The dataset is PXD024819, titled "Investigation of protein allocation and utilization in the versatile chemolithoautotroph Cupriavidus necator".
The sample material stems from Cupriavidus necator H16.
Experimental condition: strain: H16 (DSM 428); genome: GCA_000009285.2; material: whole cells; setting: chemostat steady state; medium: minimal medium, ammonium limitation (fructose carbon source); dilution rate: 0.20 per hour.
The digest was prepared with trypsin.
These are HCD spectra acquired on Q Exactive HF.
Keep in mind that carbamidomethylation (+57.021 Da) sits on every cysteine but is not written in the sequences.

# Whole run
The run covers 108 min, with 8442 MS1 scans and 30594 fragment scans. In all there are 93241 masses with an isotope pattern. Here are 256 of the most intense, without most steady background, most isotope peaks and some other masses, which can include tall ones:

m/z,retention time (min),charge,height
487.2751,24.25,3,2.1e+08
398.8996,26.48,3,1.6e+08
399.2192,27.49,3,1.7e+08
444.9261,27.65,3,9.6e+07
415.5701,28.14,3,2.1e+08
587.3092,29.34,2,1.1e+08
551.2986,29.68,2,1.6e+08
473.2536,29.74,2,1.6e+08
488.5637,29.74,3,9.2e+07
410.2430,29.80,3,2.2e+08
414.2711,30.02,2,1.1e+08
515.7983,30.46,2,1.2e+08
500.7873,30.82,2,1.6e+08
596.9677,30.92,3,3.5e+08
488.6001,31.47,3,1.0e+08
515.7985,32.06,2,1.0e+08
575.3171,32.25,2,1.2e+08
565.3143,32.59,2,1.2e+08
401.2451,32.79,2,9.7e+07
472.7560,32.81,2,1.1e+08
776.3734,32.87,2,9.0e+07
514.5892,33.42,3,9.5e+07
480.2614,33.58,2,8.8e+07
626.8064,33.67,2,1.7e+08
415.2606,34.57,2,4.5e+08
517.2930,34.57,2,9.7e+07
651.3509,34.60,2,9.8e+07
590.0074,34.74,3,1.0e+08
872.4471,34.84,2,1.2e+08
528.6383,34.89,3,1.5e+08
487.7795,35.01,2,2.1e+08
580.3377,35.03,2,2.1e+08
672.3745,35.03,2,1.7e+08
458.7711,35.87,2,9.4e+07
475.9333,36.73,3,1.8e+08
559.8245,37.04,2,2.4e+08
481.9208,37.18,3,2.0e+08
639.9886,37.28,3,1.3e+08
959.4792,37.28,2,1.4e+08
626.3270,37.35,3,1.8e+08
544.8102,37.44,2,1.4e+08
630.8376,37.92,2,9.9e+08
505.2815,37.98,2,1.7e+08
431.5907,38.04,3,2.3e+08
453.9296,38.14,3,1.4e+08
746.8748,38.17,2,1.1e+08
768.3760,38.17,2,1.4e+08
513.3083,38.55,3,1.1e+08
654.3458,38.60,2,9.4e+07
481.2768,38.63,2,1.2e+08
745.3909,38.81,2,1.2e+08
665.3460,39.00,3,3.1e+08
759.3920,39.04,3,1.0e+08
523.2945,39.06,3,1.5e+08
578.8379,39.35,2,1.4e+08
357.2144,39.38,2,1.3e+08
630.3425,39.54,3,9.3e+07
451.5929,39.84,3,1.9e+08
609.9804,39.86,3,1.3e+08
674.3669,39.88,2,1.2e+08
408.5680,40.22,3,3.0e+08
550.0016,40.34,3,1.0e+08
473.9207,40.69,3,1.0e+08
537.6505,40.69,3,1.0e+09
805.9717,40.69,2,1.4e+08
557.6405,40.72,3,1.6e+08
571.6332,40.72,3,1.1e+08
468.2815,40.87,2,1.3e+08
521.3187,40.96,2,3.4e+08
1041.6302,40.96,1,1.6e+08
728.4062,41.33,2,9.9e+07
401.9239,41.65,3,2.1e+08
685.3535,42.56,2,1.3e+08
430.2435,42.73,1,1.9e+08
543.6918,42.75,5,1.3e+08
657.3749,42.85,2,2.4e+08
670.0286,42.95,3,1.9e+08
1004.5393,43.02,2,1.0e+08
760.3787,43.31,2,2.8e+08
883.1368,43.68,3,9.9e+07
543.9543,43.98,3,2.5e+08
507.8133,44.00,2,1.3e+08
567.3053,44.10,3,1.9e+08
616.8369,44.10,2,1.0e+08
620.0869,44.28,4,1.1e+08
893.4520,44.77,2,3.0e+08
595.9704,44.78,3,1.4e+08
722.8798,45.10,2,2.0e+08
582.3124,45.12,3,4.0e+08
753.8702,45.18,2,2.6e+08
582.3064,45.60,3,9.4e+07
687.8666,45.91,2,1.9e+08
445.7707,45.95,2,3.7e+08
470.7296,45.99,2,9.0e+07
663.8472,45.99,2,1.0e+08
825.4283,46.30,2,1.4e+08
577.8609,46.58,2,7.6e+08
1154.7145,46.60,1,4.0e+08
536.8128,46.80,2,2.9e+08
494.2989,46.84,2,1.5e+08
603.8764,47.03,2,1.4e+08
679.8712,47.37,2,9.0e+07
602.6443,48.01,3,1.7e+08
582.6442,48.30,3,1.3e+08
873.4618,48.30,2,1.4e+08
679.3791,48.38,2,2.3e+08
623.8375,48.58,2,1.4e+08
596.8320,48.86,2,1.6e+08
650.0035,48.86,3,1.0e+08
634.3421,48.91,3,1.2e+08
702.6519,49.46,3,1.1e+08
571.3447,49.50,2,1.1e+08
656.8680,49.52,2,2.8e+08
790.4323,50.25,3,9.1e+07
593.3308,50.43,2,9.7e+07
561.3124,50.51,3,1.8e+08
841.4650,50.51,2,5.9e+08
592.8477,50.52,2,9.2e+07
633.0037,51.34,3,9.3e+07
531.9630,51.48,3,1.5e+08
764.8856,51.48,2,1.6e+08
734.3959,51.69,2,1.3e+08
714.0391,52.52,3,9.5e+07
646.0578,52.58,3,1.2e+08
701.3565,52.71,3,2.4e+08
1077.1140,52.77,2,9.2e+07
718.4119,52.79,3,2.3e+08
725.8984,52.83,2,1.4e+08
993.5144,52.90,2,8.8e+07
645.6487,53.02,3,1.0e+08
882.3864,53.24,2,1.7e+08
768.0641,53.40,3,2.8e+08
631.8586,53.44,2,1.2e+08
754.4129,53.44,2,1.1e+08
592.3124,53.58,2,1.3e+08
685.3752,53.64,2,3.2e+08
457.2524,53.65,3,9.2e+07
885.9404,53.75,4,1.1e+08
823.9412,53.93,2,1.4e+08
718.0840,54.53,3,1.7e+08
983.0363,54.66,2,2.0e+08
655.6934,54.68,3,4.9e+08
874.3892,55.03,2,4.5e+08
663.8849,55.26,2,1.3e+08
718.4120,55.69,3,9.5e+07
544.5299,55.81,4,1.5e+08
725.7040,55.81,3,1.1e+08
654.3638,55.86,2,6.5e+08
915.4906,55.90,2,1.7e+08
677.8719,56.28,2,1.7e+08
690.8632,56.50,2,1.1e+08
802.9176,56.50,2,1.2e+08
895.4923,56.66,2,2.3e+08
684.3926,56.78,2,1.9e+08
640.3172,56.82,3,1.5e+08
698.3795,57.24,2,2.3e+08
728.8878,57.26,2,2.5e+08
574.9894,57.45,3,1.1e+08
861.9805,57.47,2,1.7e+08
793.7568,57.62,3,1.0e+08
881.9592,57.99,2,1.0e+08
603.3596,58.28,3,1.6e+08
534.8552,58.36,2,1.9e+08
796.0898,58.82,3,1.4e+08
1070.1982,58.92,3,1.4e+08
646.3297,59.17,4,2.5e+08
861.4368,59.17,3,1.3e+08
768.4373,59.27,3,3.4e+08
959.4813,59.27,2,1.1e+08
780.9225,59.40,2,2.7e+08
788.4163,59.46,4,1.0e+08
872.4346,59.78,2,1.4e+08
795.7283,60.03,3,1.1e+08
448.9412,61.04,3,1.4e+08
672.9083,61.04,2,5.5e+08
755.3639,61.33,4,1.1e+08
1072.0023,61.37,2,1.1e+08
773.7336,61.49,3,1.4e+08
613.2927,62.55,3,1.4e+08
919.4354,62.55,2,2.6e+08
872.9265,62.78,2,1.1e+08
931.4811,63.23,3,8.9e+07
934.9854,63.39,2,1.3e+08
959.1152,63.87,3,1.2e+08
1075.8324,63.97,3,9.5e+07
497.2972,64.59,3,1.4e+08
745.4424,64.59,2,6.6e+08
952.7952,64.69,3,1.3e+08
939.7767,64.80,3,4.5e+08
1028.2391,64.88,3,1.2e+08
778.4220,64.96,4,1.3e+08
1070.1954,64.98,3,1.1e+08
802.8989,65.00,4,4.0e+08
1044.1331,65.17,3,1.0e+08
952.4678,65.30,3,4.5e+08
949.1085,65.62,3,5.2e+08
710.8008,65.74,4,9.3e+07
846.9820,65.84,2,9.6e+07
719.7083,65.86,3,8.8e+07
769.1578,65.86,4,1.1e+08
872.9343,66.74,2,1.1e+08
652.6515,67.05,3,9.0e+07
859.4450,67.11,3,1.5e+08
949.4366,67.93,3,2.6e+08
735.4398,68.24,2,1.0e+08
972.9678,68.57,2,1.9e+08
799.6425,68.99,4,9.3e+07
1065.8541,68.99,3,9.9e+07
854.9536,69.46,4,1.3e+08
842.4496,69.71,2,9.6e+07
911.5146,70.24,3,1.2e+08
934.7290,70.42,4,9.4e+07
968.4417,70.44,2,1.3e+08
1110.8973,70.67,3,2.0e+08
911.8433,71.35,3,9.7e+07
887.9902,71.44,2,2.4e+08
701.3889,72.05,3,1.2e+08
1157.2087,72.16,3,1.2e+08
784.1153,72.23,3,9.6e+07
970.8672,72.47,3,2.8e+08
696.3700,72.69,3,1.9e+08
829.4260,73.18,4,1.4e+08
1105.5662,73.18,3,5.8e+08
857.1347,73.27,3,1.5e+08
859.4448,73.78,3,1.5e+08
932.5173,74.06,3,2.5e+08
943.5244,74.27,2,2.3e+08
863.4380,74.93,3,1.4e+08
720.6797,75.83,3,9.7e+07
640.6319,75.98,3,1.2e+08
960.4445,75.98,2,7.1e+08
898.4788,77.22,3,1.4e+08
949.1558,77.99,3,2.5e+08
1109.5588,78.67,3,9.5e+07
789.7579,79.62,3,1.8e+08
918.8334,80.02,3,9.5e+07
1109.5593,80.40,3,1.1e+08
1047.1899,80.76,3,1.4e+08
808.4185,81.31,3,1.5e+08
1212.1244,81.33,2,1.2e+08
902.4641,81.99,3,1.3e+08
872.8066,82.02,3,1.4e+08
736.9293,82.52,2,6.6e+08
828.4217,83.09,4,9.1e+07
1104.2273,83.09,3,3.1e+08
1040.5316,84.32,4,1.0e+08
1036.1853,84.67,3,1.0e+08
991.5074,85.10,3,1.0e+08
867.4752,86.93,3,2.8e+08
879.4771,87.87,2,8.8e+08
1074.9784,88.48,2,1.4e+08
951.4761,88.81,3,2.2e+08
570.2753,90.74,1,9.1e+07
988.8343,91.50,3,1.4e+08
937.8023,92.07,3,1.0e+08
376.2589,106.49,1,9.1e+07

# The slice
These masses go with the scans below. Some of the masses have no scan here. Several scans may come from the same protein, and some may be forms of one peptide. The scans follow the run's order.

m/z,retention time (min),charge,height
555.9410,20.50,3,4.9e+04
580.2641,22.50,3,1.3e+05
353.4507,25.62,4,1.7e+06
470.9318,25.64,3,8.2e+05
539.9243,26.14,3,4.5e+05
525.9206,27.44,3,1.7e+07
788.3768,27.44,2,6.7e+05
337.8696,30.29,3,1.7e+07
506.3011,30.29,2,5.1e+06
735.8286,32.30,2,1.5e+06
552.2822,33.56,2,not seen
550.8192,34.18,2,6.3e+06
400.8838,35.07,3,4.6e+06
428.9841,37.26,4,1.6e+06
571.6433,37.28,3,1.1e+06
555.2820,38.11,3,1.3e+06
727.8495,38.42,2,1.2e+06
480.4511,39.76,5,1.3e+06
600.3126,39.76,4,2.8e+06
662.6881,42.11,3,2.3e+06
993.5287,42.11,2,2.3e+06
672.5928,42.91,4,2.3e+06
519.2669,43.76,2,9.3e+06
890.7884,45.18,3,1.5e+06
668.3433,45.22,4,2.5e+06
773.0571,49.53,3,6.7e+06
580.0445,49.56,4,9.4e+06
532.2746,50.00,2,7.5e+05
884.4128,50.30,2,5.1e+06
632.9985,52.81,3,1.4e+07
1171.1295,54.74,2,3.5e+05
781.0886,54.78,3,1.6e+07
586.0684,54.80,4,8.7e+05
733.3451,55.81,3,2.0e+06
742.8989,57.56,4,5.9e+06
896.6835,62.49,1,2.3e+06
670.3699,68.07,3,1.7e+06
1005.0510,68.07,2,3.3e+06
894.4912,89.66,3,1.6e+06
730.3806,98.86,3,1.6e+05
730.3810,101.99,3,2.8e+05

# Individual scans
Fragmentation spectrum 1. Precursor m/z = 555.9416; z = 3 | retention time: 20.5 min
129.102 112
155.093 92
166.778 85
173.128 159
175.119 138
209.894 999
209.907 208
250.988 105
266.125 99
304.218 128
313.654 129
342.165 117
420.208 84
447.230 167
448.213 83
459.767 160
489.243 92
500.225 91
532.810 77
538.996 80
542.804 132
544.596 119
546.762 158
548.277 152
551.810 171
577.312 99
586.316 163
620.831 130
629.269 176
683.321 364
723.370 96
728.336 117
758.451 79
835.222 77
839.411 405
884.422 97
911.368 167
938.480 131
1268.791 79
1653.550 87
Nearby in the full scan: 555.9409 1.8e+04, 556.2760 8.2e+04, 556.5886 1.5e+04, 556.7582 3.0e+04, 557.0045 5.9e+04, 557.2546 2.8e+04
ID: HQAYEVVGVGHDQAR
Chance of being right: 99%
Competing matches: none found
Peak identities:
175.119: y1
266.125: b2
313.654: y5 2+
342.165: y6 2+
420.208: y8 2+
489.243: y4
500.225: b4
629.269: b5
683.321: y6
728.336: b6
839.411: y8
884.422: b8
938.480: y9

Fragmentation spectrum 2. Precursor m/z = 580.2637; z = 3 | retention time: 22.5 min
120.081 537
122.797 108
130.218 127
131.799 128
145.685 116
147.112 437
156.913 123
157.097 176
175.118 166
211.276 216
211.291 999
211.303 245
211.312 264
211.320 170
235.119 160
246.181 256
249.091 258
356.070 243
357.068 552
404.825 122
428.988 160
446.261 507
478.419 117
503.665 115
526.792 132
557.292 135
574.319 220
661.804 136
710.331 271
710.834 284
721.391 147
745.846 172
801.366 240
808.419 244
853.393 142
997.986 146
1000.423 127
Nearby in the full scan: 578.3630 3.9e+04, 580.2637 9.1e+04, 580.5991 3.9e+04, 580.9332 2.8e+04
ID: M(ox)TAPHETM(ox)SFQAEVK
Chance of being right: 99%
Competing matches: none found
Peak identities:
120.081: imm. F
147.112: y1
246.181: y2
249.091: b2
446.261: y4
557.292: y5-NH3
574.319: y5
661.804: y11 2+
710.331: y12 2+
710.834: y12 2+ 13C
721.391: y6
745.846: y13 2+
808.419: y7

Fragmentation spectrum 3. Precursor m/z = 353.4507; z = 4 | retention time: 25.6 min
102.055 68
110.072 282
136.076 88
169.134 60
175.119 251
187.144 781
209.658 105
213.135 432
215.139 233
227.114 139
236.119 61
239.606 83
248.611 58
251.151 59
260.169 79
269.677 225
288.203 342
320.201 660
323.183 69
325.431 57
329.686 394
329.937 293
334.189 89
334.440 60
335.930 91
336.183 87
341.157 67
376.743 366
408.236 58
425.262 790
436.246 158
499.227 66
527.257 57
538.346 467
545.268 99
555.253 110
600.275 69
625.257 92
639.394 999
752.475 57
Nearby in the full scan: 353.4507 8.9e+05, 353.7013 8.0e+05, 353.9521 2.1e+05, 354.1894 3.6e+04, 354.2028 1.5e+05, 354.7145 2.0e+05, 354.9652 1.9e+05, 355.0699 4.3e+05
ID: NERGTTITLHLR
Chance of being right: 99%
Competing matches: none found
Peak identities:
102.055: imm. E
110.072: imm. H
175.119: y1
187.144: TI-CO internal
213.135: y3 2+
215.139: TI internal
251.151: LH internal
269.677: y4 2+
288.203: y2
320.201: y5 2+
376.743: y6 2+
408.236: y3-NH3
425.262: y3
538.346: y4
639.394: y5
752.475: y6

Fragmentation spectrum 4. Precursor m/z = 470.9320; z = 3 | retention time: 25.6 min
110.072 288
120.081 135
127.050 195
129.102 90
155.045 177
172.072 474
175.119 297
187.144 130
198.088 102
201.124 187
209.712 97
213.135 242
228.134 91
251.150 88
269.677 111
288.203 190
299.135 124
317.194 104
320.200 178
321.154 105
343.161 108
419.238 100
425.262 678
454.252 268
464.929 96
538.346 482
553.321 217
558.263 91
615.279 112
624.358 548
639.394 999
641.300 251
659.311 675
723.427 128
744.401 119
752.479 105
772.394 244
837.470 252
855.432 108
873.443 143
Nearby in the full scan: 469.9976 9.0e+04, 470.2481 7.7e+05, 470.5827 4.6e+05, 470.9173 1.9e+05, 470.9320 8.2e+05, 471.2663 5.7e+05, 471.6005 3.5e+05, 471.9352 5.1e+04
The same neutral mass as scan 3, in a different charge state and at about the same time. Shared peaks include that scan's y2, y3, y3 2+, y4, y4 2+, y5, y5 2+ and y6.
ID: NERGTTITLHLR
Chance of being right: 99%
Competing matches: none found
Peak identities:
110.072: imm. H
175.119: y1
213.135: y3 2+
251.150: LH internal
269.677: y4 2+
288.203: y2
320.200: y5 2+
321.154: b6-H2O 2+
425.262: y3
464.929: parent-H2O 3+
538.346: y4
558.263: b5
639.394: y5
641.300: b6-H2O
659.311: b6
744.401: a7
752.479: y6
772.394: b7
855.432: b8-H2O
873.443: b8
Further peaks fit a co-eluting peptide: GNATDINVAVHAAR, charge 3, m/z 470.25; its peaks: b2 172.072, y3 317.194, y4 454.252, y5 553.321, y6 624.358, y7 723.427, y8 837.470

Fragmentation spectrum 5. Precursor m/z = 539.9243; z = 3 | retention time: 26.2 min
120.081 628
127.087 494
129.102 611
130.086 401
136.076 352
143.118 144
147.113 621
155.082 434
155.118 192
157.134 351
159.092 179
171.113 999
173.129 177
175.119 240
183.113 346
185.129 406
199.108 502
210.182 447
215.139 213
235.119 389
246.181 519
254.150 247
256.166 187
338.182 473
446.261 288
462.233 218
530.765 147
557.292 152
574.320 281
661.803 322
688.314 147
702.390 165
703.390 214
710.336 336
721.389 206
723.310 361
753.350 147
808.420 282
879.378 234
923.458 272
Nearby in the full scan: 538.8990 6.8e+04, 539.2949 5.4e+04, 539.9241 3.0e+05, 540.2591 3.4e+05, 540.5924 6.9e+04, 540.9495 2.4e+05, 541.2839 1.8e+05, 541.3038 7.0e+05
ID: TPPHETM(ox)SFQAEVK
Chance of being right: 99%
Competing matches: none found
Peak identities:
120.081: imm. F
129.102: y1-H2O
130.086: y1-NH3
147.113: y1
171.113: a2
199.108: b2
235.119: PH internal
246.181: y2
446.261: y4
557.292: y5-NH3
574.320: y5
661.803: y11 2+
710.336: y12 2+
721.389: y6
808.420: y7

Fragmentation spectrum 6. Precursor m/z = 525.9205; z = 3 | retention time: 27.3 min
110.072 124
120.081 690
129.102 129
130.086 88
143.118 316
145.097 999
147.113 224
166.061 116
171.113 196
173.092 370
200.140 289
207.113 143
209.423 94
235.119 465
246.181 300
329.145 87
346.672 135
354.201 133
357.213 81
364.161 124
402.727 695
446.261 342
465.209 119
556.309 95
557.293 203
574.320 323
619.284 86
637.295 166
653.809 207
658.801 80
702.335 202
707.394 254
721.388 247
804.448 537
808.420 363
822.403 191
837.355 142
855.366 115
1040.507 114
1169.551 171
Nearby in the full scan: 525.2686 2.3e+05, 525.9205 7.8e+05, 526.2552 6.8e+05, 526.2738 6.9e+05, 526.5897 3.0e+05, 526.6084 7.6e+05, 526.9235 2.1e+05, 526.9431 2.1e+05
Compared with scan 2, the neutral mass is about 163.03 Da lighter. Recurring here: that scan's y1, y2, y4, y5, y6 and y7.
ID: TAPHETMSFQAEVK
Chance of being right: 99%
Competing matches: none found
Peak identities:
110.072: imm. H
120.081: imm. F
129.102: y1-H2O
130.086: y1-NH3
145.097: a2
147.113: y1
173.092: b2
235.119: PH internal
246.181: y2
329.145: QAE internal
357.213: y3-H2O
364.161: PHE internal
446.261: y4
465.209: PHET internal
556.309: y5-H2O
557.293: y5-NH3
574.320: y5
619.284: b6-H2O
637.295: b6
653.809: y11 2+
702.335: y12 2+
721.388: y6
808.420: y7
837.355: b8-H2O
855.366: b8
1040.507: y9
1169.551: y10

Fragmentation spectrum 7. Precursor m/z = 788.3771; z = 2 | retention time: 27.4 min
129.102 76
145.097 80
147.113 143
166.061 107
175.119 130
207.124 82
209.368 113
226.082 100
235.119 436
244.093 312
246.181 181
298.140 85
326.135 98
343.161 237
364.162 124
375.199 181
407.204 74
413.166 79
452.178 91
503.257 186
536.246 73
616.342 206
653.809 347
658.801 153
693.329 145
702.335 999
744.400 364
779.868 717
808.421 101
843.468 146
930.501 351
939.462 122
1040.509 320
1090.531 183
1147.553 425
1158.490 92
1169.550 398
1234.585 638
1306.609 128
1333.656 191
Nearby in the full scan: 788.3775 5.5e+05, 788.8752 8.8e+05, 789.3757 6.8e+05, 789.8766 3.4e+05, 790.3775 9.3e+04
Same neutral mass as scan 6, at another charge and at about the same time. The peaks in common include that scan's y1, y2, y7, y9, y10, y11 2+ and y12 2+.
ID: TAPHETMSFQAEVK
Chance of being right: 99%
Competing matches: none found
Peak identities:
129.102: y1-H2O
145.097: a2
147.113: y1
207.124: PH-CO internal
235.119: PH internal
246.181: y2
364.162: PHE internal
407.204: b4
536.246: b5
653.809: y11 2+
693.329: y12-H2O 2+
702.335: y12 2+
779.868: parent-NH3 2+
808.421: y7
939.462: y8
1040.509: y9
1169.550: y10
1306.609: y11

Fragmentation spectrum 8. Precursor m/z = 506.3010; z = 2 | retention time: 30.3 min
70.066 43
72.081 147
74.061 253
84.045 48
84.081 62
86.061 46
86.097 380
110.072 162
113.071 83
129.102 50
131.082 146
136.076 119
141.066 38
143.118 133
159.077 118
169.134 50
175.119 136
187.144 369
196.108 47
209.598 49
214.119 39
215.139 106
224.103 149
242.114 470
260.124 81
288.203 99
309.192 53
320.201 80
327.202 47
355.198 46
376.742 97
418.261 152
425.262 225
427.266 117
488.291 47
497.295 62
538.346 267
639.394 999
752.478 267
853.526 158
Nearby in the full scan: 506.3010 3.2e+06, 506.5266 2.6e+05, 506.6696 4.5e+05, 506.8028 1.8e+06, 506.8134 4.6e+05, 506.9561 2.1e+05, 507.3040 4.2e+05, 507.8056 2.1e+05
Against scan 3, this peptide measures about 399.19 Da lighter. The peaks in common include that scan's y1, y2, y3, y4, y5, y5 2+, y6 and y6 2+.
ID: GTTITLHLR
Chance of being right: 99%
Competing matches: none found
Peak identities:
74.061: imm. T
86.097: imm. L/I
110.072: imm. H
131.082: a2
141.066: b2-H2O
159.077: b2
175.119: y1
187.144: TI-CO internal
215.139: TI internal
242.114: b3-H2O
260.124: b3
288.203: y2
320.201: y5 2+
355.198: b4-H2O
376.742: y6 2+
418.261: y7-H2O 2+
425.262: y3
427.266: y7 2+
497.295: parent-H2O 2+
538.346: y4
639.394: y5
752.478: y6
853.526: y7

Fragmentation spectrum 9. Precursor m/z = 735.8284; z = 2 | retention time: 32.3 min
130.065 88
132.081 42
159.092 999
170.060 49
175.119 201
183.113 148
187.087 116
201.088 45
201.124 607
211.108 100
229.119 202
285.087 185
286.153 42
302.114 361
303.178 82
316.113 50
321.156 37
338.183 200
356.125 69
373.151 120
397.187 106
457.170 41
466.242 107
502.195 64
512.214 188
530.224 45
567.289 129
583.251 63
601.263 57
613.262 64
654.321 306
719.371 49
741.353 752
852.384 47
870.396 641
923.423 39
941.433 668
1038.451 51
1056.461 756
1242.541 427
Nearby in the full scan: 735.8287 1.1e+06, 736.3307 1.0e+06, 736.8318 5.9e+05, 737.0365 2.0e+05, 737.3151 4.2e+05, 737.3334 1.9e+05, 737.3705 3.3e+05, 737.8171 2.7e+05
ID: EVWDAESSTYQR
Chance of being right: 99%
Competing matches: none found
Peak identities:
159.092: imm. W
175.119: y1
201.088: AE internal
201.124: a2
211.108: b2-H2O
229.119: b2
286.153: y2-NH3
302.114: WD internal
303.178: y2
316.113: DAE internal
373.151: WDA internal
397.187: b3-H2O
466.242: y3
502.195: WDAE internal
512.214: b4-H2O
530.224: b4
567.289: y4
583.251: b5-H2O
601.263: b5
613.262: y10-NH3 2+
654.321: y5
741.353: y6
852.384: y7-H2O
870.396: y7
923.423: y8-H2O
941.433: y8
1038.451: y9-H2O
1056.461: y9
1242.541: y10

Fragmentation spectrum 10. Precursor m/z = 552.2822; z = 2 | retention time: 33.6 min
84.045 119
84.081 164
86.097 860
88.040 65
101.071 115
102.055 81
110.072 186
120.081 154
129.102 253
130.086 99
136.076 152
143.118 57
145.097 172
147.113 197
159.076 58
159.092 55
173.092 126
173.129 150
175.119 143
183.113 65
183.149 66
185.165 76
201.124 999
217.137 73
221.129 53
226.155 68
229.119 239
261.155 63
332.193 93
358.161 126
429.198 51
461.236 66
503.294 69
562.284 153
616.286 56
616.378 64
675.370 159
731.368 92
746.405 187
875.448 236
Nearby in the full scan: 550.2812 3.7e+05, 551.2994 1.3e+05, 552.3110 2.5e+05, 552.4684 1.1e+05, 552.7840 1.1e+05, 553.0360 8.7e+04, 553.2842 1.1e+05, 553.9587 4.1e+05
ID: DIEALTEANK
Chance of being right: 99%
Competing matches: none found
Peak identities:
84.045: imm. E-H2O
84.081: imm. K-NH3
86.097: imm. L/I
88.040: a1
102.055: imm. E
129.102: y1-H2O
130.086: y1-NH3
147.113: y1
201.124: a2
229.119: b2
261.155: y2
332.193: y3
358.161: b3
429.198: b4
461.236: y4
562.284: y5
675.370: y6
746.405: y7
875.448: y8

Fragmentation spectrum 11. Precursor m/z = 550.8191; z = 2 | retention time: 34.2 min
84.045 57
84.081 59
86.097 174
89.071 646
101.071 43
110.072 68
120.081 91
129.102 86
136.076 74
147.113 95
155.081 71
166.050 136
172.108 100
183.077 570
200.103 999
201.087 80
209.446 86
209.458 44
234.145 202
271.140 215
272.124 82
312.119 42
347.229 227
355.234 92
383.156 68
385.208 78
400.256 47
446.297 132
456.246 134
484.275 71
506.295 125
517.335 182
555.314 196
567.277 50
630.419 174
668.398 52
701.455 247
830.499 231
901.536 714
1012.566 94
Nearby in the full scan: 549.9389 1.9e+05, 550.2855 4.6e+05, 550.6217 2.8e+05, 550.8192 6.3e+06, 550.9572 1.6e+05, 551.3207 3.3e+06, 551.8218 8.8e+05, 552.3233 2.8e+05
ID: AQAEALAVISK
Chance of being right: 99%
Competing matches: none found
Peak identities:
84.045: imm. E-H2O
84.081: imm. K-NH3
86.097: imm. L/I
101.071: imm. Q
129.102: y1-H2O
147.113: y1
172.108: a2
183.077: b2-NH3
200.103: b2
201.087: AE internal
234.145: y2
271.140: b3
272.124: AEA internal
347.229: y3
355.234: ALAV internal
383.156: b4-NH3
385.208: AEAL internal
446.297: y4
506.295: y10-H2O 2+
517.335: y5
567.277: b6-NH3
630.419: y6
701.455: y7
830.499: y8
901.536: y9
1012.566: y10-NH3

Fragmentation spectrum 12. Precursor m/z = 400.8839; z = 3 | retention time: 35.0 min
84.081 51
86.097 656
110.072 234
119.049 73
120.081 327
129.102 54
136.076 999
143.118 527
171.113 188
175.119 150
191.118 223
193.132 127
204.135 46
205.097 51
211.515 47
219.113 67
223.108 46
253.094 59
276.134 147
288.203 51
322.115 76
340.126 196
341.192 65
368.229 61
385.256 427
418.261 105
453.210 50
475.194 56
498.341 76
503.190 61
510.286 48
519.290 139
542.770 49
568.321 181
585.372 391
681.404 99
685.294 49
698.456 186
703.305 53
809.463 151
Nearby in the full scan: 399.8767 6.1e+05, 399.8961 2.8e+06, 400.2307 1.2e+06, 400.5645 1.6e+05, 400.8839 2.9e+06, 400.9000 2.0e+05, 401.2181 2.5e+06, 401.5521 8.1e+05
ID: YSDHISLPIR
Chance of being right: 99%
Competing matches: none found
Peak identities:
86.097: imm. L/I
110.072: imm. H
136.076: imm. Y
175.119: y1
193.132: y3 2+
223.108: a2
253.094: DH internal
288.203: y2
322.115: SDH-H2O internal
340.126: SDH internal
368.229: y3-NH3
385.256: y3
418.261: y7 2+
453.210: SDHI internal
475.194: a4
498.341: y4
503.190: b4
510.286: y9-H2O 2+
519.290: y9 2+
585.372: y5
685.294: b6-H2O
698.456: y6
703.305: b6
Further peaks fit a co-eluting peptide: AVAFGALGGLHGK, charge 3, m/z 399.90; its peaks: b2 171.113, y2 204.135, y3 341.192, y6 568.321, y7 681.404, y9 809.463

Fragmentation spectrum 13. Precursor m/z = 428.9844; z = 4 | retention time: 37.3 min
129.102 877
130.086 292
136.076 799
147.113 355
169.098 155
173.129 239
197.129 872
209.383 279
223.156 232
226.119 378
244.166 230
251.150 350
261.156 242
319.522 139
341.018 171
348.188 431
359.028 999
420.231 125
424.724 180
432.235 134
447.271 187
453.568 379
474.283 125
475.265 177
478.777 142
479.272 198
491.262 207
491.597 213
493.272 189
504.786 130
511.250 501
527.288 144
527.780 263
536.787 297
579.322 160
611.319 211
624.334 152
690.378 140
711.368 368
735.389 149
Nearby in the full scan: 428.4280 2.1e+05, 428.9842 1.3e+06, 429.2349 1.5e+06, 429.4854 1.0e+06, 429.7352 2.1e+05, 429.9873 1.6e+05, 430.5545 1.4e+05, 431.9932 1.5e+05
ID: QLLHLM(ox)IHSLYSNK
Chance of being right: 99%
Competing matches: none found
Peak identities:
129.102: y1-H2O
130.086: y1-NH3
136.076: imm. Y
147.113: y1
223.156: LH-CO internal
251.150: LH internal
261.156: y2
348.188: y3
453.568: y11 3+
474.283: b4-H2O
475.265: b4-NH3
491.262: y12 3+
491.597: y12 3+ 13C
493.272: b8-NH3 2+
511.250: y4
536.787: b9-NH3 2+
579.322: y10-CH4SO 2+
611.319: y10 2+
624.334: y5
711.368: y6
735.389: b6-NH3

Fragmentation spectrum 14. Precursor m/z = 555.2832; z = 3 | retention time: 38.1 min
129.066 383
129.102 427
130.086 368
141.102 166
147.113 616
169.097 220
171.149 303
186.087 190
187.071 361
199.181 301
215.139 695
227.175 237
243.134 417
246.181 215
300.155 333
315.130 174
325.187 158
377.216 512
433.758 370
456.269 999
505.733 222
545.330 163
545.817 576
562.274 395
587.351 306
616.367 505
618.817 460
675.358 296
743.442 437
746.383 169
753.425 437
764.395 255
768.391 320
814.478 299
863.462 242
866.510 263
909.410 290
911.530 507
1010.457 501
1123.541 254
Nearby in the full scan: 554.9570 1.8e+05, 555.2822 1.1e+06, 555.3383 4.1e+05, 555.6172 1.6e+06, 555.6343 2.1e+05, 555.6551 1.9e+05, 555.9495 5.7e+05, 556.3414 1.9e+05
ID: GAGEILLTSMDRDGTK
Chance of being right: 99%
Competing matches: none found
Peak identities:
129.066: b2
129.102: y1-H2O
130.086: y1-NH3
147.113: y1
186.087: b3
300.155: GEI internal
315.130: b4
505.733: y9 2+
562.274: y10 2+
618.817: y11 2+
675.358: y12 2+
768.391: y14 2+
909.410: y8
1010.457: y9
1123.541: y10

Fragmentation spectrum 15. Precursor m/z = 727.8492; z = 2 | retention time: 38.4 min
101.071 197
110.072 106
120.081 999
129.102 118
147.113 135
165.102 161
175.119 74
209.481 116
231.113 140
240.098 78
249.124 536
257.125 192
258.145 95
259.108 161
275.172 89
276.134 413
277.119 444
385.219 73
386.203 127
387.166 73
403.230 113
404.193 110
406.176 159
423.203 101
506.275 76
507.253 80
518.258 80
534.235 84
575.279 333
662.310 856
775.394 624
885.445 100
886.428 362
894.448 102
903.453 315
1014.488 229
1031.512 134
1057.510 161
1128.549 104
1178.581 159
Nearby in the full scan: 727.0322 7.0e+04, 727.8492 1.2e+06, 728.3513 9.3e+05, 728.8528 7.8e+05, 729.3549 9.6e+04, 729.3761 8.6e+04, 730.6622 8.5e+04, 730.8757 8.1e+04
ID: EFFQQLSGDQQK
Chance of being right: 99%
Competing matches: none found
Peak identities:
101.071: imm. Q
120.081: imm. F
129.102: y1-H2O
147.113: y1
249.124: a2
257.125: QQ internal
258.145: y2-NH3
259.108: b2-H2O
275.172: y2
276.134: FQ internal
277.119: b2
385.219: y3-H2O
386.203: y3-NH3
403.230: y3
404.193: FQQ internal
406.176: b3-H2O
423.203: FFQ internal
507.253: y9-H2O 2+
518.258: y4
534.235: b4-H2O
575.279: y5
662.310: y6
775.394: y7
885.445: y8-H2O
886.428: y8-NH3
903.453: y8
1014.488: y9-NH3
1031.512: y9
1178.581: y10

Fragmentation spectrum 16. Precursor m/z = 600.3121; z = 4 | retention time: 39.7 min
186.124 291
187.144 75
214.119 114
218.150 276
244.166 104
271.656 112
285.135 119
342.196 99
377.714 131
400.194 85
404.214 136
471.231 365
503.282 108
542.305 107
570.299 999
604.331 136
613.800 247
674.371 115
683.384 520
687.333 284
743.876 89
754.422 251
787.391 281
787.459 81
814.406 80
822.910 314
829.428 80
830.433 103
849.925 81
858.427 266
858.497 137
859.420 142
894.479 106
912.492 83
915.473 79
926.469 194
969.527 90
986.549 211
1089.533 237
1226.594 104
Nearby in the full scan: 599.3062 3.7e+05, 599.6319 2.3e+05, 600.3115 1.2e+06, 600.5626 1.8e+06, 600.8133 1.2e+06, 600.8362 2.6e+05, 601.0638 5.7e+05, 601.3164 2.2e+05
ID: GRADAVLAASIFHYGQHTVGEAK
Chance of being right: 99%
Competing matches: none found
Peak identities:
218.150: y2
285.135: FH internal
342.196: b7 2+
377.714: b8 2+
400.194: b4
404.214: y4
471.231: b5
503.282: y5
542.305: a6
570.299: b6
604.331: y6
613.800: y11 2+
683.384: b7
687.333: y12 2+
743.876: y13 2+
754.422: b8
787.391: y14 2+
822.910: y15 2+
829.428: b16 2+
858.427: y16 2+
894.479: b10-H2O
912.492: b10
926.469: y9
1089.533: y10
1226.594: y11

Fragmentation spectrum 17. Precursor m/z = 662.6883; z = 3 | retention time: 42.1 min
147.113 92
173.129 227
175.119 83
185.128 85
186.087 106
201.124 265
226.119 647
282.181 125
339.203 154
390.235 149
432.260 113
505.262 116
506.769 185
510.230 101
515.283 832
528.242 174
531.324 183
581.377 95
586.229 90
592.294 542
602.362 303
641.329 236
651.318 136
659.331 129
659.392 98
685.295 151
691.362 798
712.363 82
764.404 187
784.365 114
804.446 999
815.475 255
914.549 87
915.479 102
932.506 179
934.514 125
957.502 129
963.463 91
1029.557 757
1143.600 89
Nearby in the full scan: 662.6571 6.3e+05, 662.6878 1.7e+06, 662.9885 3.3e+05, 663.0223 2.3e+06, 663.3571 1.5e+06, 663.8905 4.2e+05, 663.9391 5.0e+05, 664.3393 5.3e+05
ID: ISVNSSAIANPQLVSDATAK
Chance of being right: 99%
Competing matches: none found
Peak identities:
147.113: y1
173.129: a2
185.128: AI internal
186.087: AN internal
201.124: b2
226.119: PQ internal
282.181: b3-H2O
339.203: PQL internal
390.235: y4
505.262: y5
506.769: y10-NH3 2+
515.283: y10 2+
592.294: y6
641.329: b7-H2O
659.331: b7
691.362: y7
804.446: y8
915.479: y9-NH3
932.506: y9
957.502: b10
1029.557: y10
1143.600: y11
Further peaks fit a co-eluting peptide: HSM(ox)DVVVDEENLAVSIGR, charge 3, m/z 662.66; its peaks: y1 175.119, y4 432.260, y5 531.324, b5 586.229, y6 602.362, b6 685.295, b7 784.365

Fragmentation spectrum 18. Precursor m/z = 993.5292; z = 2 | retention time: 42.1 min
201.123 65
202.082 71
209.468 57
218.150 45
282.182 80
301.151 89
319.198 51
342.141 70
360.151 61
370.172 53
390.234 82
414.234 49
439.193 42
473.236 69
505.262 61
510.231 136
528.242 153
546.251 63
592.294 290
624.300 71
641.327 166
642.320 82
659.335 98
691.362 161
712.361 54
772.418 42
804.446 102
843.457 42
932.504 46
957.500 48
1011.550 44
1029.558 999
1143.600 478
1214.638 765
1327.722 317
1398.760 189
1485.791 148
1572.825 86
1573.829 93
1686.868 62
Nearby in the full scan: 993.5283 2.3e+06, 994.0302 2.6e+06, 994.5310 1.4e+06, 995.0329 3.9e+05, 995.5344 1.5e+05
Same neutral mass as scan 17, in a different charge state and at about the same time. Recurring here: scan 17's y4, y5, y6, y7, y8, y9, y10 and y11.
ID: ISVNSSAIANPQLVSDATAK
Chance of being right: 99%
Competing matches: none found
Peak identities:
201.123: b2
202.082: NS internal
218.150: y2
282.182: b3-H2O
301.151: SVN internal
319.198: y3
360.151: NSSA internal
390.234: y4
414.234: b4
505.262: y5
592.294: y6
641.327: b7-H2O
659.335: b7
691.362: y7
772.418: b8
804.446: y8
843.457: b9
932.504: y9
957.500: b10
1011.550: y10-H2O
1029.558: y10
1143.600: y11
1214.638: y12
1327.722: y13
1398.760: y14
1485.791: y15
1572.825: y16
1573.829: y16 13C
1686.868: y17

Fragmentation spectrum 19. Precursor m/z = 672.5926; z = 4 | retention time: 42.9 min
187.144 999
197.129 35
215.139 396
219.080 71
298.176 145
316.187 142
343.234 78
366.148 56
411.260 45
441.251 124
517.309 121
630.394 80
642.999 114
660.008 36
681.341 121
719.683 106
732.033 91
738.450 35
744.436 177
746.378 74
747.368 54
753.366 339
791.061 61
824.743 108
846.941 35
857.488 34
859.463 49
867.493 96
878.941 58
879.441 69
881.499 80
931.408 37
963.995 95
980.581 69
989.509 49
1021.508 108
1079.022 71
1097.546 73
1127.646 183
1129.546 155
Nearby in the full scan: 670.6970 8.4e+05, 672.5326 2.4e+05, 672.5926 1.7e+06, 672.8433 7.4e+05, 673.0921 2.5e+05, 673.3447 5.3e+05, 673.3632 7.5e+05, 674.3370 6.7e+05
ID: TLTITDN(deam)GIGM(ox)SRDEAIHNLGTIAR isolated at M+1
Chance of being right: 90%
Competing matches: none found
Peak identities:
187.144: a2
197.129: b2-H2O
215.139: b2
298.176: b3-H2O
316.187: b3
411.260: b4-H2O
441.251: y8 2+
517.309: y5
630.394: y6
642.999: y18 3+
681.341: y19 3+
719.683: y20 3+
744.436: y7
753.366: y21 3+
791.061: y22 3+
824.743: y23 3+
846.941: y16-CH4SO 2+
878.941: y16 2+
879.441: y16 2+ 13C
881.499: y8
963.995: y18 2+
989.509: y19-CH4SO 2+
1021.508: y19 2+
1079.022: y20 2+
1097.546: y21-CH4SO 2+
1129.546: y21 2+

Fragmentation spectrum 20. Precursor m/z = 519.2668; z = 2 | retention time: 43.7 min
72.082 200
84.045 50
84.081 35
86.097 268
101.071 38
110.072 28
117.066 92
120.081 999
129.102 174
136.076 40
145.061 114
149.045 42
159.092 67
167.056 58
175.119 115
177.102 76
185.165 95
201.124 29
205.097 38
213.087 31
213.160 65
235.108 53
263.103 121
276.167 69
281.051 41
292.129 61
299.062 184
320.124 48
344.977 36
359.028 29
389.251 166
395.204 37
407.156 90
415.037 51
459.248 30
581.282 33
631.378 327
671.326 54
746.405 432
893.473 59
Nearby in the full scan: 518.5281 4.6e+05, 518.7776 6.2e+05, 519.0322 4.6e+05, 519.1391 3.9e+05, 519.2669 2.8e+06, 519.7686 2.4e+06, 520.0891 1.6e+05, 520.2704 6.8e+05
ID: SGFDLELTR
Chance of being right: 99%
Competing matches: none found
Peak identities:
84.045: imm. E-H2O
86.097: imm. L/I
117.066: a2
120.081: imm. F
145.061: b2
175.119: y1
177.102: GF-CO internal
205.097: GF internal
235.108: FD-CO internal
263.103: FD internal
276.167: y2
292.129: b3
320.124: GFD internal
389.251: y3
407.156: b4
631.378: y5
746.405: y6
893.473: y7

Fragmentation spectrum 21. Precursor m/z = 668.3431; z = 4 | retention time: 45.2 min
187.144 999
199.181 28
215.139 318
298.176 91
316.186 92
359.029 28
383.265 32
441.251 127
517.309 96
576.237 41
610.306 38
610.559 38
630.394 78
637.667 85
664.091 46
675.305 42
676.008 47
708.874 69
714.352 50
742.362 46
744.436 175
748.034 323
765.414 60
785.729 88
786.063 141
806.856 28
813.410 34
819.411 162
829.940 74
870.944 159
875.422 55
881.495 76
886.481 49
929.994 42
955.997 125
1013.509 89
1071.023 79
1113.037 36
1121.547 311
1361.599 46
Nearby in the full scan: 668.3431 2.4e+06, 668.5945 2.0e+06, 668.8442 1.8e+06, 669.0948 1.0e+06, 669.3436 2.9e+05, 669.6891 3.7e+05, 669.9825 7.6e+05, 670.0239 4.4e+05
ID: TLTITDN(deam)GIGMSRDEAIHNLGTIAR
Chance of being right: 90%
Competing matches: none found
Peak identities:
187.144: a2
215.139: b2
298.176: b3-H2O
316.186: b3
441.251: y8 2+
517.309: y5
630.394: y6
637.667: y18 3+
664.091: parent-NH3 4+
676.008: y19 3+
714.352: y20 3+
742.362: b7-H2O
744.436: y7
748.034: y21 3+
785.729: y22 3+
786.063: y22 3+ 13C
819.411: y23 3+
870.944: y16 2+
881.495: y8
955.997: y18 2+
1013.509: y19 2+
1071.023: y20 2+
1113.037: y21-NH3 2+
1121.547: y21 2+

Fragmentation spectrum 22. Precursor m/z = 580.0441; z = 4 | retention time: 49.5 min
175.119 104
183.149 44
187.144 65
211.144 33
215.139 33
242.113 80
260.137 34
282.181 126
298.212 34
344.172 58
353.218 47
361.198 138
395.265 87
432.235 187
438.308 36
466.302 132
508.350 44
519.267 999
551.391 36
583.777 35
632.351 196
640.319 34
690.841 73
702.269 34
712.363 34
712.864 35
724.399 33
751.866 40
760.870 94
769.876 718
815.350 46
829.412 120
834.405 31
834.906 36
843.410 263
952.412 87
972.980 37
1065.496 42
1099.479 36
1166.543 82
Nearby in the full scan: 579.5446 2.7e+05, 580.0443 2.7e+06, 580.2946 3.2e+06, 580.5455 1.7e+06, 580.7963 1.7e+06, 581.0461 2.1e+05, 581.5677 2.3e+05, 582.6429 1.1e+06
ID: GTTITLHLREGEDDFLSAWR
Chance of being right: 90%
Competing matches: none found
Peak identities:
175.119: y1
187.144: TI-CO internal
215.139: TI internal
242.113: b3-H2O
260.137: y4 2+
344.172: y2-NH3
361.198: y2
432.235: y3
519.267: y4
632.351: y5
712.363: b13 2+
712.864: b13 2+ 13C
724.399: b7
760.870: b14-H2O 2+
769.876: b14 2+
834.405: b15-H2O 2+
834.906: b15-H2O 2+ 13C
843.410: b15 2+
972.980: y16 2+

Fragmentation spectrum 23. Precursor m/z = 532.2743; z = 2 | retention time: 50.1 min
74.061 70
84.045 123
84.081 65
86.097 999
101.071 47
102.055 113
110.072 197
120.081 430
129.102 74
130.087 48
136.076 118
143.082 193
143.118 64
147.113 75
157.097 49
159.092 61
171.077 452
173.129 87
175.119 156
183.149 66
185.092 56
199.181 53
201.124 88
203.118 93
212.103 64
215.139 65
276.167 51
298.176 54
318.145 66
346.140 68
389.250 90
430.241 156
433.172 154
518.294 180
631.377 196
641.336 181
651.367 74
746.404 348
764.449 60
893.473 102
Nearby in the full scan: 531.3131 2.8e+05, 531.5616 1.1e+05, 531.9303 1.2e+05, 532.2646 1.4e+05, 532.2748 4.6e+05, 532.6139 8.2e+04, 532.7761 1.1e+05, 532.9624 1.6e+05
Compared with scan 20, this peptide measures about 26.02 Da heavier. Shared peaks include that scan's y1, y2, y3, y5, y6 and y7. Moved by the same mass: scan 20's b2 to 171.077, b3 to 318.145, b4 to 433.172.
ID: (+26)-SGFDLELTR
Chance of being right: 85%
Competing matches: none found
Peak identities:
74.061: imm. T
84.045: imm. E-H2O
86.097: imm. L/I
102.055: imm. E
120.081: imm. F
143.082: a2
171.077: b2
175.119: y1
215.139: LT internal
276.167: y2
318.145: b3
389.250: y3
433.172: b4
518.294: y4
631.377: y5
746.404: y6
893.473: y7

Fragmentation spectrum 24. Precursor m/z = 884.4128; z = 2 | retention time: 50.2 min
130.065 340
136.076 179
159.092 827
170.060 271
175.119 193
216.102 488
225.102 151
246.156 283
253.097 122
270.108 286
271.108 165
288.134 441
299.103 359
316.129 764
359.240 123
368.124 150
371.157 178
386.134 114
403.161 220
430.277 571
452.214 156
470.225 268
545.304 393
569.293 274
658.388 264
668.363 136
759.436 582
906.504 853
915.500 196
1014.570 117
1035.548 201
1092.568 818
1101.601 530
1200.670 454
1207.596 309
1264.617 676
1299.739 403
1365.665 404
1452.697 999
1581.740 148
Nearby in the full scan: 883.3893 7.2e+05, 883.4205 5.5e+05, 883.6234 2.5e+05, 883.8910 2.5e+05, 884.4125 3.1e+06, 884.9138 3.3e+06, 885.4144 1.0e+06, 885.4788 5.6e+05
ID: WESTGDGEFTIDAIAR
Chance of being right: 99%
Competing matches: none found
Peak identities:
159.092: imm. W
175.119: y1
246.156: y2
288.134: a2
316.129: b2
359.240: y3
403.161: b3
430.277: y4
545.304: y5
658.388: y6
759.436: y7
906.504: y8
1035.548: y9
1092.568: y10
1207.596: y11
1264.617: y12
1365.665: y13
1452.697: y14
1581.740: y15

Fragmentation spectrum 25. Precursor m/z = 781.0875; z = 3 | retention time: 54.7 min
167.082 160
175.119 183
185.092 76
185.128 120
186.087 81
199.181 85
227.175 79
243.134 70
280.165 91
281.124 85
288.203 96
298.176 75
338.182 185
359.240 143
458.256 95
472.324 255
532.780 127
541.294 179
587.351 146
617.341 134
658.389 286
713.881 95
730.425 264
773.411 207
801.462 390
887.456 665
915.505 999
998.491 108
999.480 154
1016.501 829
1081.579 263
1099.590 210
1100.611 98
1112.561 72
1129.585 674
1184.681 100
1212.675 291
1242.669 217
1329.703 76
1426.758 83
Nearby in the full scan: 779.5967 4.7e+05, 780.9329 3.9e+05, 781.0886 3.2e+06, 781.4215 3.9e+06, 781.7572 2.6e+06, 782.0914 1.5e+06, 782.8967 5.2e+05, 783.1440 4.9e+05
ID: LRFEAIANPSLLENDADLAIR
Chance of being right: 99%
Competing matches: none found
Peak identities:
167.082: PS-H2O internal
175.119: y1
185.092: PS internal
185.128: AI internal
186.087: AN internal
199.181: LL-CO internal
227.175: LL internal
243.134: LE internal
280.165: PSL-H2O internal
288.203: y2
298.176: PSL internal
359.240: y3
458.256: b8 2+
472.324: y4
541.294: b10-H2O 2+
587.351: y5
617.341: b5
658.389: y6
713.881: y13 2+
730.425: b6
773.411: y7
801.462: b7
887.456: y8
915.505: b8
998.491: y9-H2O
999.480: y9-NH3
1016.501: y9
1081.579: b10-H2O
1099.590: b10
1112.561: y10-NH3
1129.585: y10
1184.681: a11
1212.675: b11
1242.669: y11
1329.703: y12
1426.758: y13

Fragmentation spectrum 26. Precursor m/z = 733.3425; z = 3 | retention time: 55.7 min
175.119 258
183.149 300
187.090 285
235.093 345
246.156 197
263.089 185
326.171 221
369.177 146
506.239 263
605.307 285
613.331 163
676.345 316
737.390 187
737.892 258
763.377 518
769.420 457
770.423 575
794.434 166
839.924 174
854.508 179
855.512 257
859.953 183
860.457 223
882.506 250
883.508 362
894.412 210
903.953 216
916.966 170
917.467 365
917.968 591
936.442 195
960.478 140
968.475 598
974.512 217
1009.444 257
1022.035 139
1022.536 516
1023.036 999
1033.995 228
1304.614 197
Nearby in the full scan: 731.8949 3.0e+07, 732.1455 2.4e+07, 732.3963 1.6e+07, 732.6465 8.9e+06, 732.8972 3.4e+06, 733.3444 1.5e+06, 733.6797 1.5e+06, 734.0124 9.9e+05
ID: MMEQFRLPGVDMSAVMEAR
Chance of being right: 99%
Competing matches: none found
Peak identities:
175.119: y1
235.093: a2
246.156: y2
263.089: b2
369.177: PGVD internal
506.239: y4
605.307: y5
676.345: y6
763.377: y7
839.924: y15 2+
894.412: y8
903.953: y16 2+
936.442: b7
968.475: y17 2+
1009.444: y9
1033.995: y18 2+
1304.614: b11

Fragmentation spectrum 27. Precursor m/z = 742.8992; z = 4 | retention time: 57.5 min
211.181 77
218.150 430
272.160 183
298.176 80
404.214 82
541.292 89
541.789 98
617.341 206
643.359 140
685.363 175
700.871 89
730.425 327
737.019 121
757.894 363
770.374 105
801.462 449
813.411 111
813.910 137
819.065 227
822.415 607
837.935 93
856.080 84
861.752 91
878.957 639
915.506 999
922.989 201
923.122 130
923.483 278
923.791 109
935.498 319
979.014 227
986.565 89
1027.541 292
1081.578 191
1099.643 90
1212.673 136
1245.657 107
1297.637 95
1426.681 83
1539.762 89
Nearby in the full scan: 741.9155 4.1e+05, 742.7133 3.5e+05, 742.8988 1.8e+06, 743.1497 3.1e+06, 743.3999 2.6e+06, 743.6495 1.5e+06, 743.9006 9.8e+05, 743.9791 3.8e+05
Compared with scan 25, this peptide measures about 627.33 Da heavier. The peaks in common include that scan's b5, b6, b7, b8 and b11. Moved by the same mass: that scan's y3 to 986.565 (y9 here), y4 to 1099.643 (y10 here).
ID: LRFEAIANPSLLENDADLAIRIEADAK
Chance of being right: 99%
Competing matches: none found
Peak identities:
218.150: y2
298.176: PSL internal
404.214: y4
541.292: b10-H2O 2+
541.789: b10-NH3 2+
617.341: b5
643.359: y12 2+
685.363: y19 3+
700.871: y13 2+
730.425: b6
757.894: y14 2+
801.462: b7
813.411: y15-H2O 2+
813.910: y15-NH3 2+
822.415: y15 2+
878.957: y16 2+
915.506: b8
935.498: y17 2+
979.014: y18 2+
986.565: y9
1081.578: b10-H2O
1099.643: y10
1212.673: b11

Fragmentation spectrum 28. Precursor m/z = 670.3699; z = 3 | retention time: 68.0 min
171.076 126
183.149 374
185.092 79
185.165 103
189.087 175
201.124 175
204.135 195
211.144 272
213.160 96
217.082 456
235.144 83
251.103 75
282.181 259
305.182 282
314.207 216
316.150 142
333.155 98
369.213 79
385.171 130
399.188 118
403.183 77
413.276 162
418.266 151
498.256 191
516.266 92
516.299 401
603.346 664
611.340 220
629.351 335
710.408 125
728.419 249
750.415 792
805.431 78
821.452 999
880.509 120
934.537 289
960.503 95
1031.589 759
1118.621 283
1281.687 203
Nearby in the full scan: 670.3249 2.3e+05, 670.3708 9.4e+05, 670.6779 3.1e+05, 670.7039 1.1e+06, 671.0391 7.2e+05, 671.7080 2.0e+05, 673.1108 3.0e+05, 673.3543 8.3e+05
ID: TDVSLLVYSPLAFGQLTGK
Chance of being right: 99%
Competing matches: none found
Peak identities:
183.149: PL-CO internal
185.092: SP internal
185.165: LV-CO internal
189.087: a2
201.124: y4-NH3 2+
204.135: y2
211.144: PL internal
213.160: LV internal
217.082: b2
251.103: YS internal
282.181: PLA internal
305.182: y3
314.207: SLL internal
316.150: b3
333.155: FGQ internal
369.213: SPLA internal
385.171: b4-H2O
403.183: b4
413.276: VSLL internal
418.266: y4
498.256: b5-H2O
516.266: b5
516.299: y10 2+
603.346: y6
611.340: b6-H2O
629.351: b6
710.408: b7-H2O
728.419: b7
750.415: y7
821.452: y8
934.537: y9
960.503: b9-H2O
1031.589: y10
1118.621: y11
1281.687: y12

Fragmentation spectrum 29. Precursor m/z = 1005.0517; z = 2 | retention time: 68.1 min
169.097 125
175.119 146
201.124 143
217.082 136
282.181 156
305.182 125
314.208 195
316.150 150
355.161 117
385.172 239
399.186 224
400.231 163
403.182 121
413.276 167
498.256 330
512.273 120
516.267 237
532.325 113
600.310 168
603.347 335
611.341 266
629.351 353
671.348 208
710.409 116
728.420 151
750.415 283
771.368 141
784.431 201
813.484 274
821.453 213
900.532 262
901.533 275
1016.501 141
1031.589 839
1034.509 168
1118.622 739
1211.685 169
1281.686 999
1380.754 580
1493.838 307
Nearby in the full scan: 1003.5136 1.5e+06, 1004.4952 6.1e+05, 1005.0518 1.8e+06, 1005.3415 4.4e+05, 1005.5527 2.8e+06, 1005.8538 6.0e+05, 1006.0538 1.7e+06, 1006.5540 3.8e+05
Same neutral mass as scan 28, in a different charge state and at about the same time. Recurring here: scan 28's b7, y3, y6, y7, y8, y10, y11 and y12.
ID: TDVSLLVYSPLAFGQLTGK
Chance of being right: 99%
Competing matches: none found
Peak identities:
201.124: SL internal
217.082: b2
282.181: PLA internal
305.182: y3
314.208: SLL internal
316.150: b3
385.172: b4-H2O
403.182: b4
413.276: VSLL internal
498.256: b5-H2O
516.267: b5
603.347: y6
611.341: b6-H2O
629.351: b6
710.409: b7-H2O
728.420: b7
750.415: y7
821.453: y8
1031.589: y10
1118.622: y11
1281.686: y12
1380.754: y13
1493.838: y14

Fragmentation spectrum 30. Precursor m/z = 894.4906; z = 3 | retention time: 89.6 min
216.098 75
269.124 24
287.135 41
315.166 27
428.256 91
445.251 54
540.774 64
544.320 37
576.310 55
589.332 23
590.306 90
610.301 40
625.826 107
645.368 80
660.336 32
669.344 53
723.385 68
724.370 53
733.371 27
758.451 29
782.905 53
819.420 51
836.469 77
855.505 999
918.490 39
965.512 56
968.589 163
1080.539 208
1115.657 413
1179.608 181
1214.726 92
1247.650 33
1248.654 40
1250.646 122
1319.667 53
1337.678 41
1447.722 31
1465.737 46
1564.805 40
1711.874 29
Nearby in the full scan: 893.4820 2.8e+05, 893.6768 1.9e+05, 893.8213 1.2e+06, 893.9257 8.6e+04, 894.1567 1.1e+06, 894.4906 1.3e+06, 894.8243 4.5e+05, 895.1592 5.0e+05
ID: DLMLHIIEDVASQVFIPLTVGGGVR isolated at M+2
Chance of being right: 99%
Competing matches: none found
Peak identities:
216.098: SQ internal
269.124: ASQ-H2O internal
287.135: ASQ internal
315.166: SQV internal
428.256: y9 2+
445.251: y5
540.774: b9 2+
544.320: y6
590.306: b10 2+
610.301: b5
625.826: b11 2+
645.368: y7
660.336: b12-H2O 2+
669.344: b12 2+
723.385: b6
724.370: b13-H2O 2+
733.371: b13 2+
758.451: y8
782.905: b14 2+
836.469: b7
855.505: y9
965.512: b8
968.589: y10
1080.539: b9
1115.657: y11
1179.608: b10
1214.726: y12
1250.646: b11
1319.667: b12-H2O
1337.678: b12
1447.722: b13-H2O
1465.737: b13
1564.805: b14
1711.874: b15

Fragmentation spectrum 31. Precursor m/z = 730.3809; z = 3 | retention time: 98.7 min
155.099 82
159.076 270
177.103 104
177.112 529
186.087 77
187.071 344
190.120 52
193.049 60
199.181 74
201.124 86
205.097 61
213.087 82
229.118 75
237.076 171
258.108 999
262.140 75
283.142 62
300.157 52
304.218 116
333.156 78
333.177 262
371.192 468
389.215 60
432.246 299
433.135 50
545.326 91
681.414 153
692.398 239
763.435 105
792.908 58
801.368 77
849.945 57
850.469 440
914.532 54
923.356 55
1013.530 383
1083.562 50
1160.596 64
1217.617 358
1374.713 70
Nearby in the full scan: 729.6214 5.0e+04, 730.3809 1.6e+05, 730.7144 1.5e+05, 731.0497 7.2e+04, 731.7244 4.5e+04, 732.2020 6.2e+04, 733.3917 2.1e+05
ID: DAALIGQFGVGFYSAFIVADK
Chance of being right: 99%
Competing matches: none found
Peak identities:
159.076: a2
177.103: FG-CO internal
186.087: GQ internal
187.071: b2
205.097: FG internal
258.108: b3
262.140: y2
333.156: GQF internal
333.177: y3
371.192: b4
432.246: y4
545.326: y5
692.398: y6
763.435: y7
850.469: y8
1013.530: y9
1160.596: y10
1217.617: y11

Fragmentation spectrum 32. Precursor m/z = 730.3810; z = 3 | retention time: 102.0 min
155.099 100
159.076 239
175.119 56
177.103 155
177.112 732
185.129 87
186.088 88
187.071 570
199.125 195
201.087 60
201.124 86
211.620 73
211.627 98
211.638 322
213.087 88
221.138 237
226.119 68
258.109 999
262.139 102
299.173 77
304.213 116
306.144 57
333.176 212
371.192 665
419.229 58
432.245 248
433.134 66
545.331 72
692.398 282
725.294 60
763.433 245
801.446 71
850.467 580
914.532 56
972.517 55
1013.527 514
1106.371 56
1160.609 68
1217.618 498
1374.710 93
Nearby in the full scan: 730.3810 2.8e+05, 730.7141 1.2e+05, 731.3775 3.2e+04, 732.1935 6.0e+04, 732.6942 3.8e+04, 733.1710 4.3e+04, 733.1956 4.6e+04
The same precursor as scan 31, but 3 min later. Recurring here: that scan's y3, y4, y5, y6, y7, y8, y9 and y11.
ID: DAALIGQFGVGFYSAFIVADK
Chance of being right: 99%
Competing matches: none found
Peak identities:
159.076: a2
185.129: AL internal
186.088: GQ internal
187.071: b2
258.109: b3
262.139: y2
299.173: IGQ internal
306.144: SAF internal
333.176: y3
371.192: b4
419.229: SAFI internal
432.245: y4
545.331: y5
692.398: y6
763.433: y7
850.467: y8
972.517: b10
1013.527: y9
1217.618: y11

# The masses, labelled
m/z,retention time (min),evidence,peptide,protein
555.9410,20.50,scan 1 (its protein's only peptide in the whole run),HQAYEVVGVGHDQAR,Conserved hypothetical membrane associated protein (Q0K4Q3) (rests on one peptide)
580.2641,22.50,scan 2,M(ox)TAPHETM(ox)SFQAEVK,htpG
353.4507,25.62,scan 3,NERGTTITLHLR,htpG
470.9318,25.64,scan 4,NERGTTITLHLR,htpG
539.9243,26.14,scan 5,TPPHETM(ox)SFQAEVK,a variant or close relative of htpG
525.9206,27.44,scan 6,TAPHETMSFQAEVK,htpG
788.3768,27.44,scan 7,TAPHETMSFQAEVK,htpG
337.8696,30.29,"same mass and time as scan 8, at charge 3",GTTITLHLR,htpG
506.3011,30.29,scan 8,GTTITLHLR,htpG
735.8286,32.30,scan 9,EVWDAESSTYQR,htpG
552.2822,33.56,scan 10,DIEALTEANK,Phasin family protein (Q0JZV8)
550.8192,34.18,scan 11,AQAEALAVISK,Phasin family protein (Q0JZV8)
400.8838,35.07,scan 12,YSDHISLPIR,htpG
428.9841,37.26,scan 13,QLLHLM(ox)IHSLYSNK,htpG
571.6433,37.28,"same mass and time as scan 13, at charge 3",QLLHLM(ox)IHSLYSNK,htpG
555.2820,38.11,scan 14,GAGEILLTSMDRDGTK,hisF
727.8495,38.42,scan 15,EFFQQLSGDQQK,htpG
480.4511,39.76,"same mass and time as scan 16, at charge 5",GRADAVLAASIFHYGQHTVGEAK,hisF
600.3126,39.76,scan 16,GRADAVLAASIFHYGQHTVGEAK,hisF
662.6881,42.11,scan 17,ISVNSSAIANPQLVSDATAK,hisF
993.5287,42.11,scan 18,ISVNSSAIANPQLVSDATAK,hisF
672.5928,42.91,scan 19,TLTITDN(deam)GIGM(ox)SRDEAIHNLGTIAR isolated at M+1,htpG
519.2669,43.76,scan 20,SGFDLELTR,hisF
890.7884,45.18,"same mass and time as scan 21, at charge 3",TLTITDN(deam)GIGMSRDEAIHNLGTIAR,htpG
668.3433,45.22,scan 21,TLTITDN(deam)GIGMSRDEAIHNLGTIAR,htpG
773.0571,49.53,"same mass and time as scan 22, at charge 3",GTTITLHLREGEDDFLSAWR,htpG
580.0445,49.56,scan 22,GTTITLHLREGEDDFLSAWR,htpG
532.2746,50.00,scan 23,(+26)-SGFDLELTR,hisF
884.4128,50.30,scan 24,WESTGDGEFTIDAIAR,htpG
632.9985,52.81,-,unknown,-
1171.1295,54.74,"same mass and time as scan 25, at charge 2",LRFEAIANPSLLENDADLAIR,htpG
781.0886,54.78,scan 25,LRFEAIANPSLLENDADLAIR,htpG
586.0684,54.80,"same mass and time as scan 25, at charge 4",LRFEAIANPSLLENDADLAIR,htpG
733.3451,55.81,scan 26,MMEQFRLPGVDMSAVMEAR,Phasin family protein (Q0JZV8)
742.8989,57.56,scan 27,LRFEAIANPSLLENDADLAIRIEADAK,htpG
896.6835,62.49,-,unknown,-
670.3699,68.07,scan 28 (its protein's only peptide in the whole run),TDVSLLVYSPLAFGQLTGK,Aldo/keto reductase (Q0KBT5) (rests on one peptide)
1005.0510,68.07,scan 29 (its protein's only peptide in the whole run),TDVSLLVYSPLAFGQLTGK,Aldo/keto reductase (Q0KBT5) (rests on one peptide)
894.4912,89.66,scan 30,DLMLHIIEDVASQVFIPLTVGGGVR isolated at M+2,hisF
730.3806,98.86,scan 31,DAALIGQFGVGFYSAFIVADK,htpG
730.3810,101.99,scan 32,DAALIGQFGVGFYSAFIVADK,htpG

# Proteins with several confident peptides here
- Scans 2, 3, 4, 5, 6, 7, 8, 9, 12, 13, 15, 19, 21, 22, 24, 25, 27, 31 and 32: 15 peptides of Chaperone protein HtpG (htpG, Q0K8D7) or of its close relatives.
- Scans 10, 11 and 26: 3 peptides of Phasin family protein (H16_B1934, Q0JZV8). These scans cover residues 14-32, 35-44 and 113-123 of its 142 residues.
- Scans 14, 16, 17, 18, 20, 23 and 30: 5 peptides of Imidazole glycerol phosphate synthase subunit HisF (hisF, Q0K693). These scans cover residues 60-84, 100-119, 169-193 and 222-244 of its 256 residues.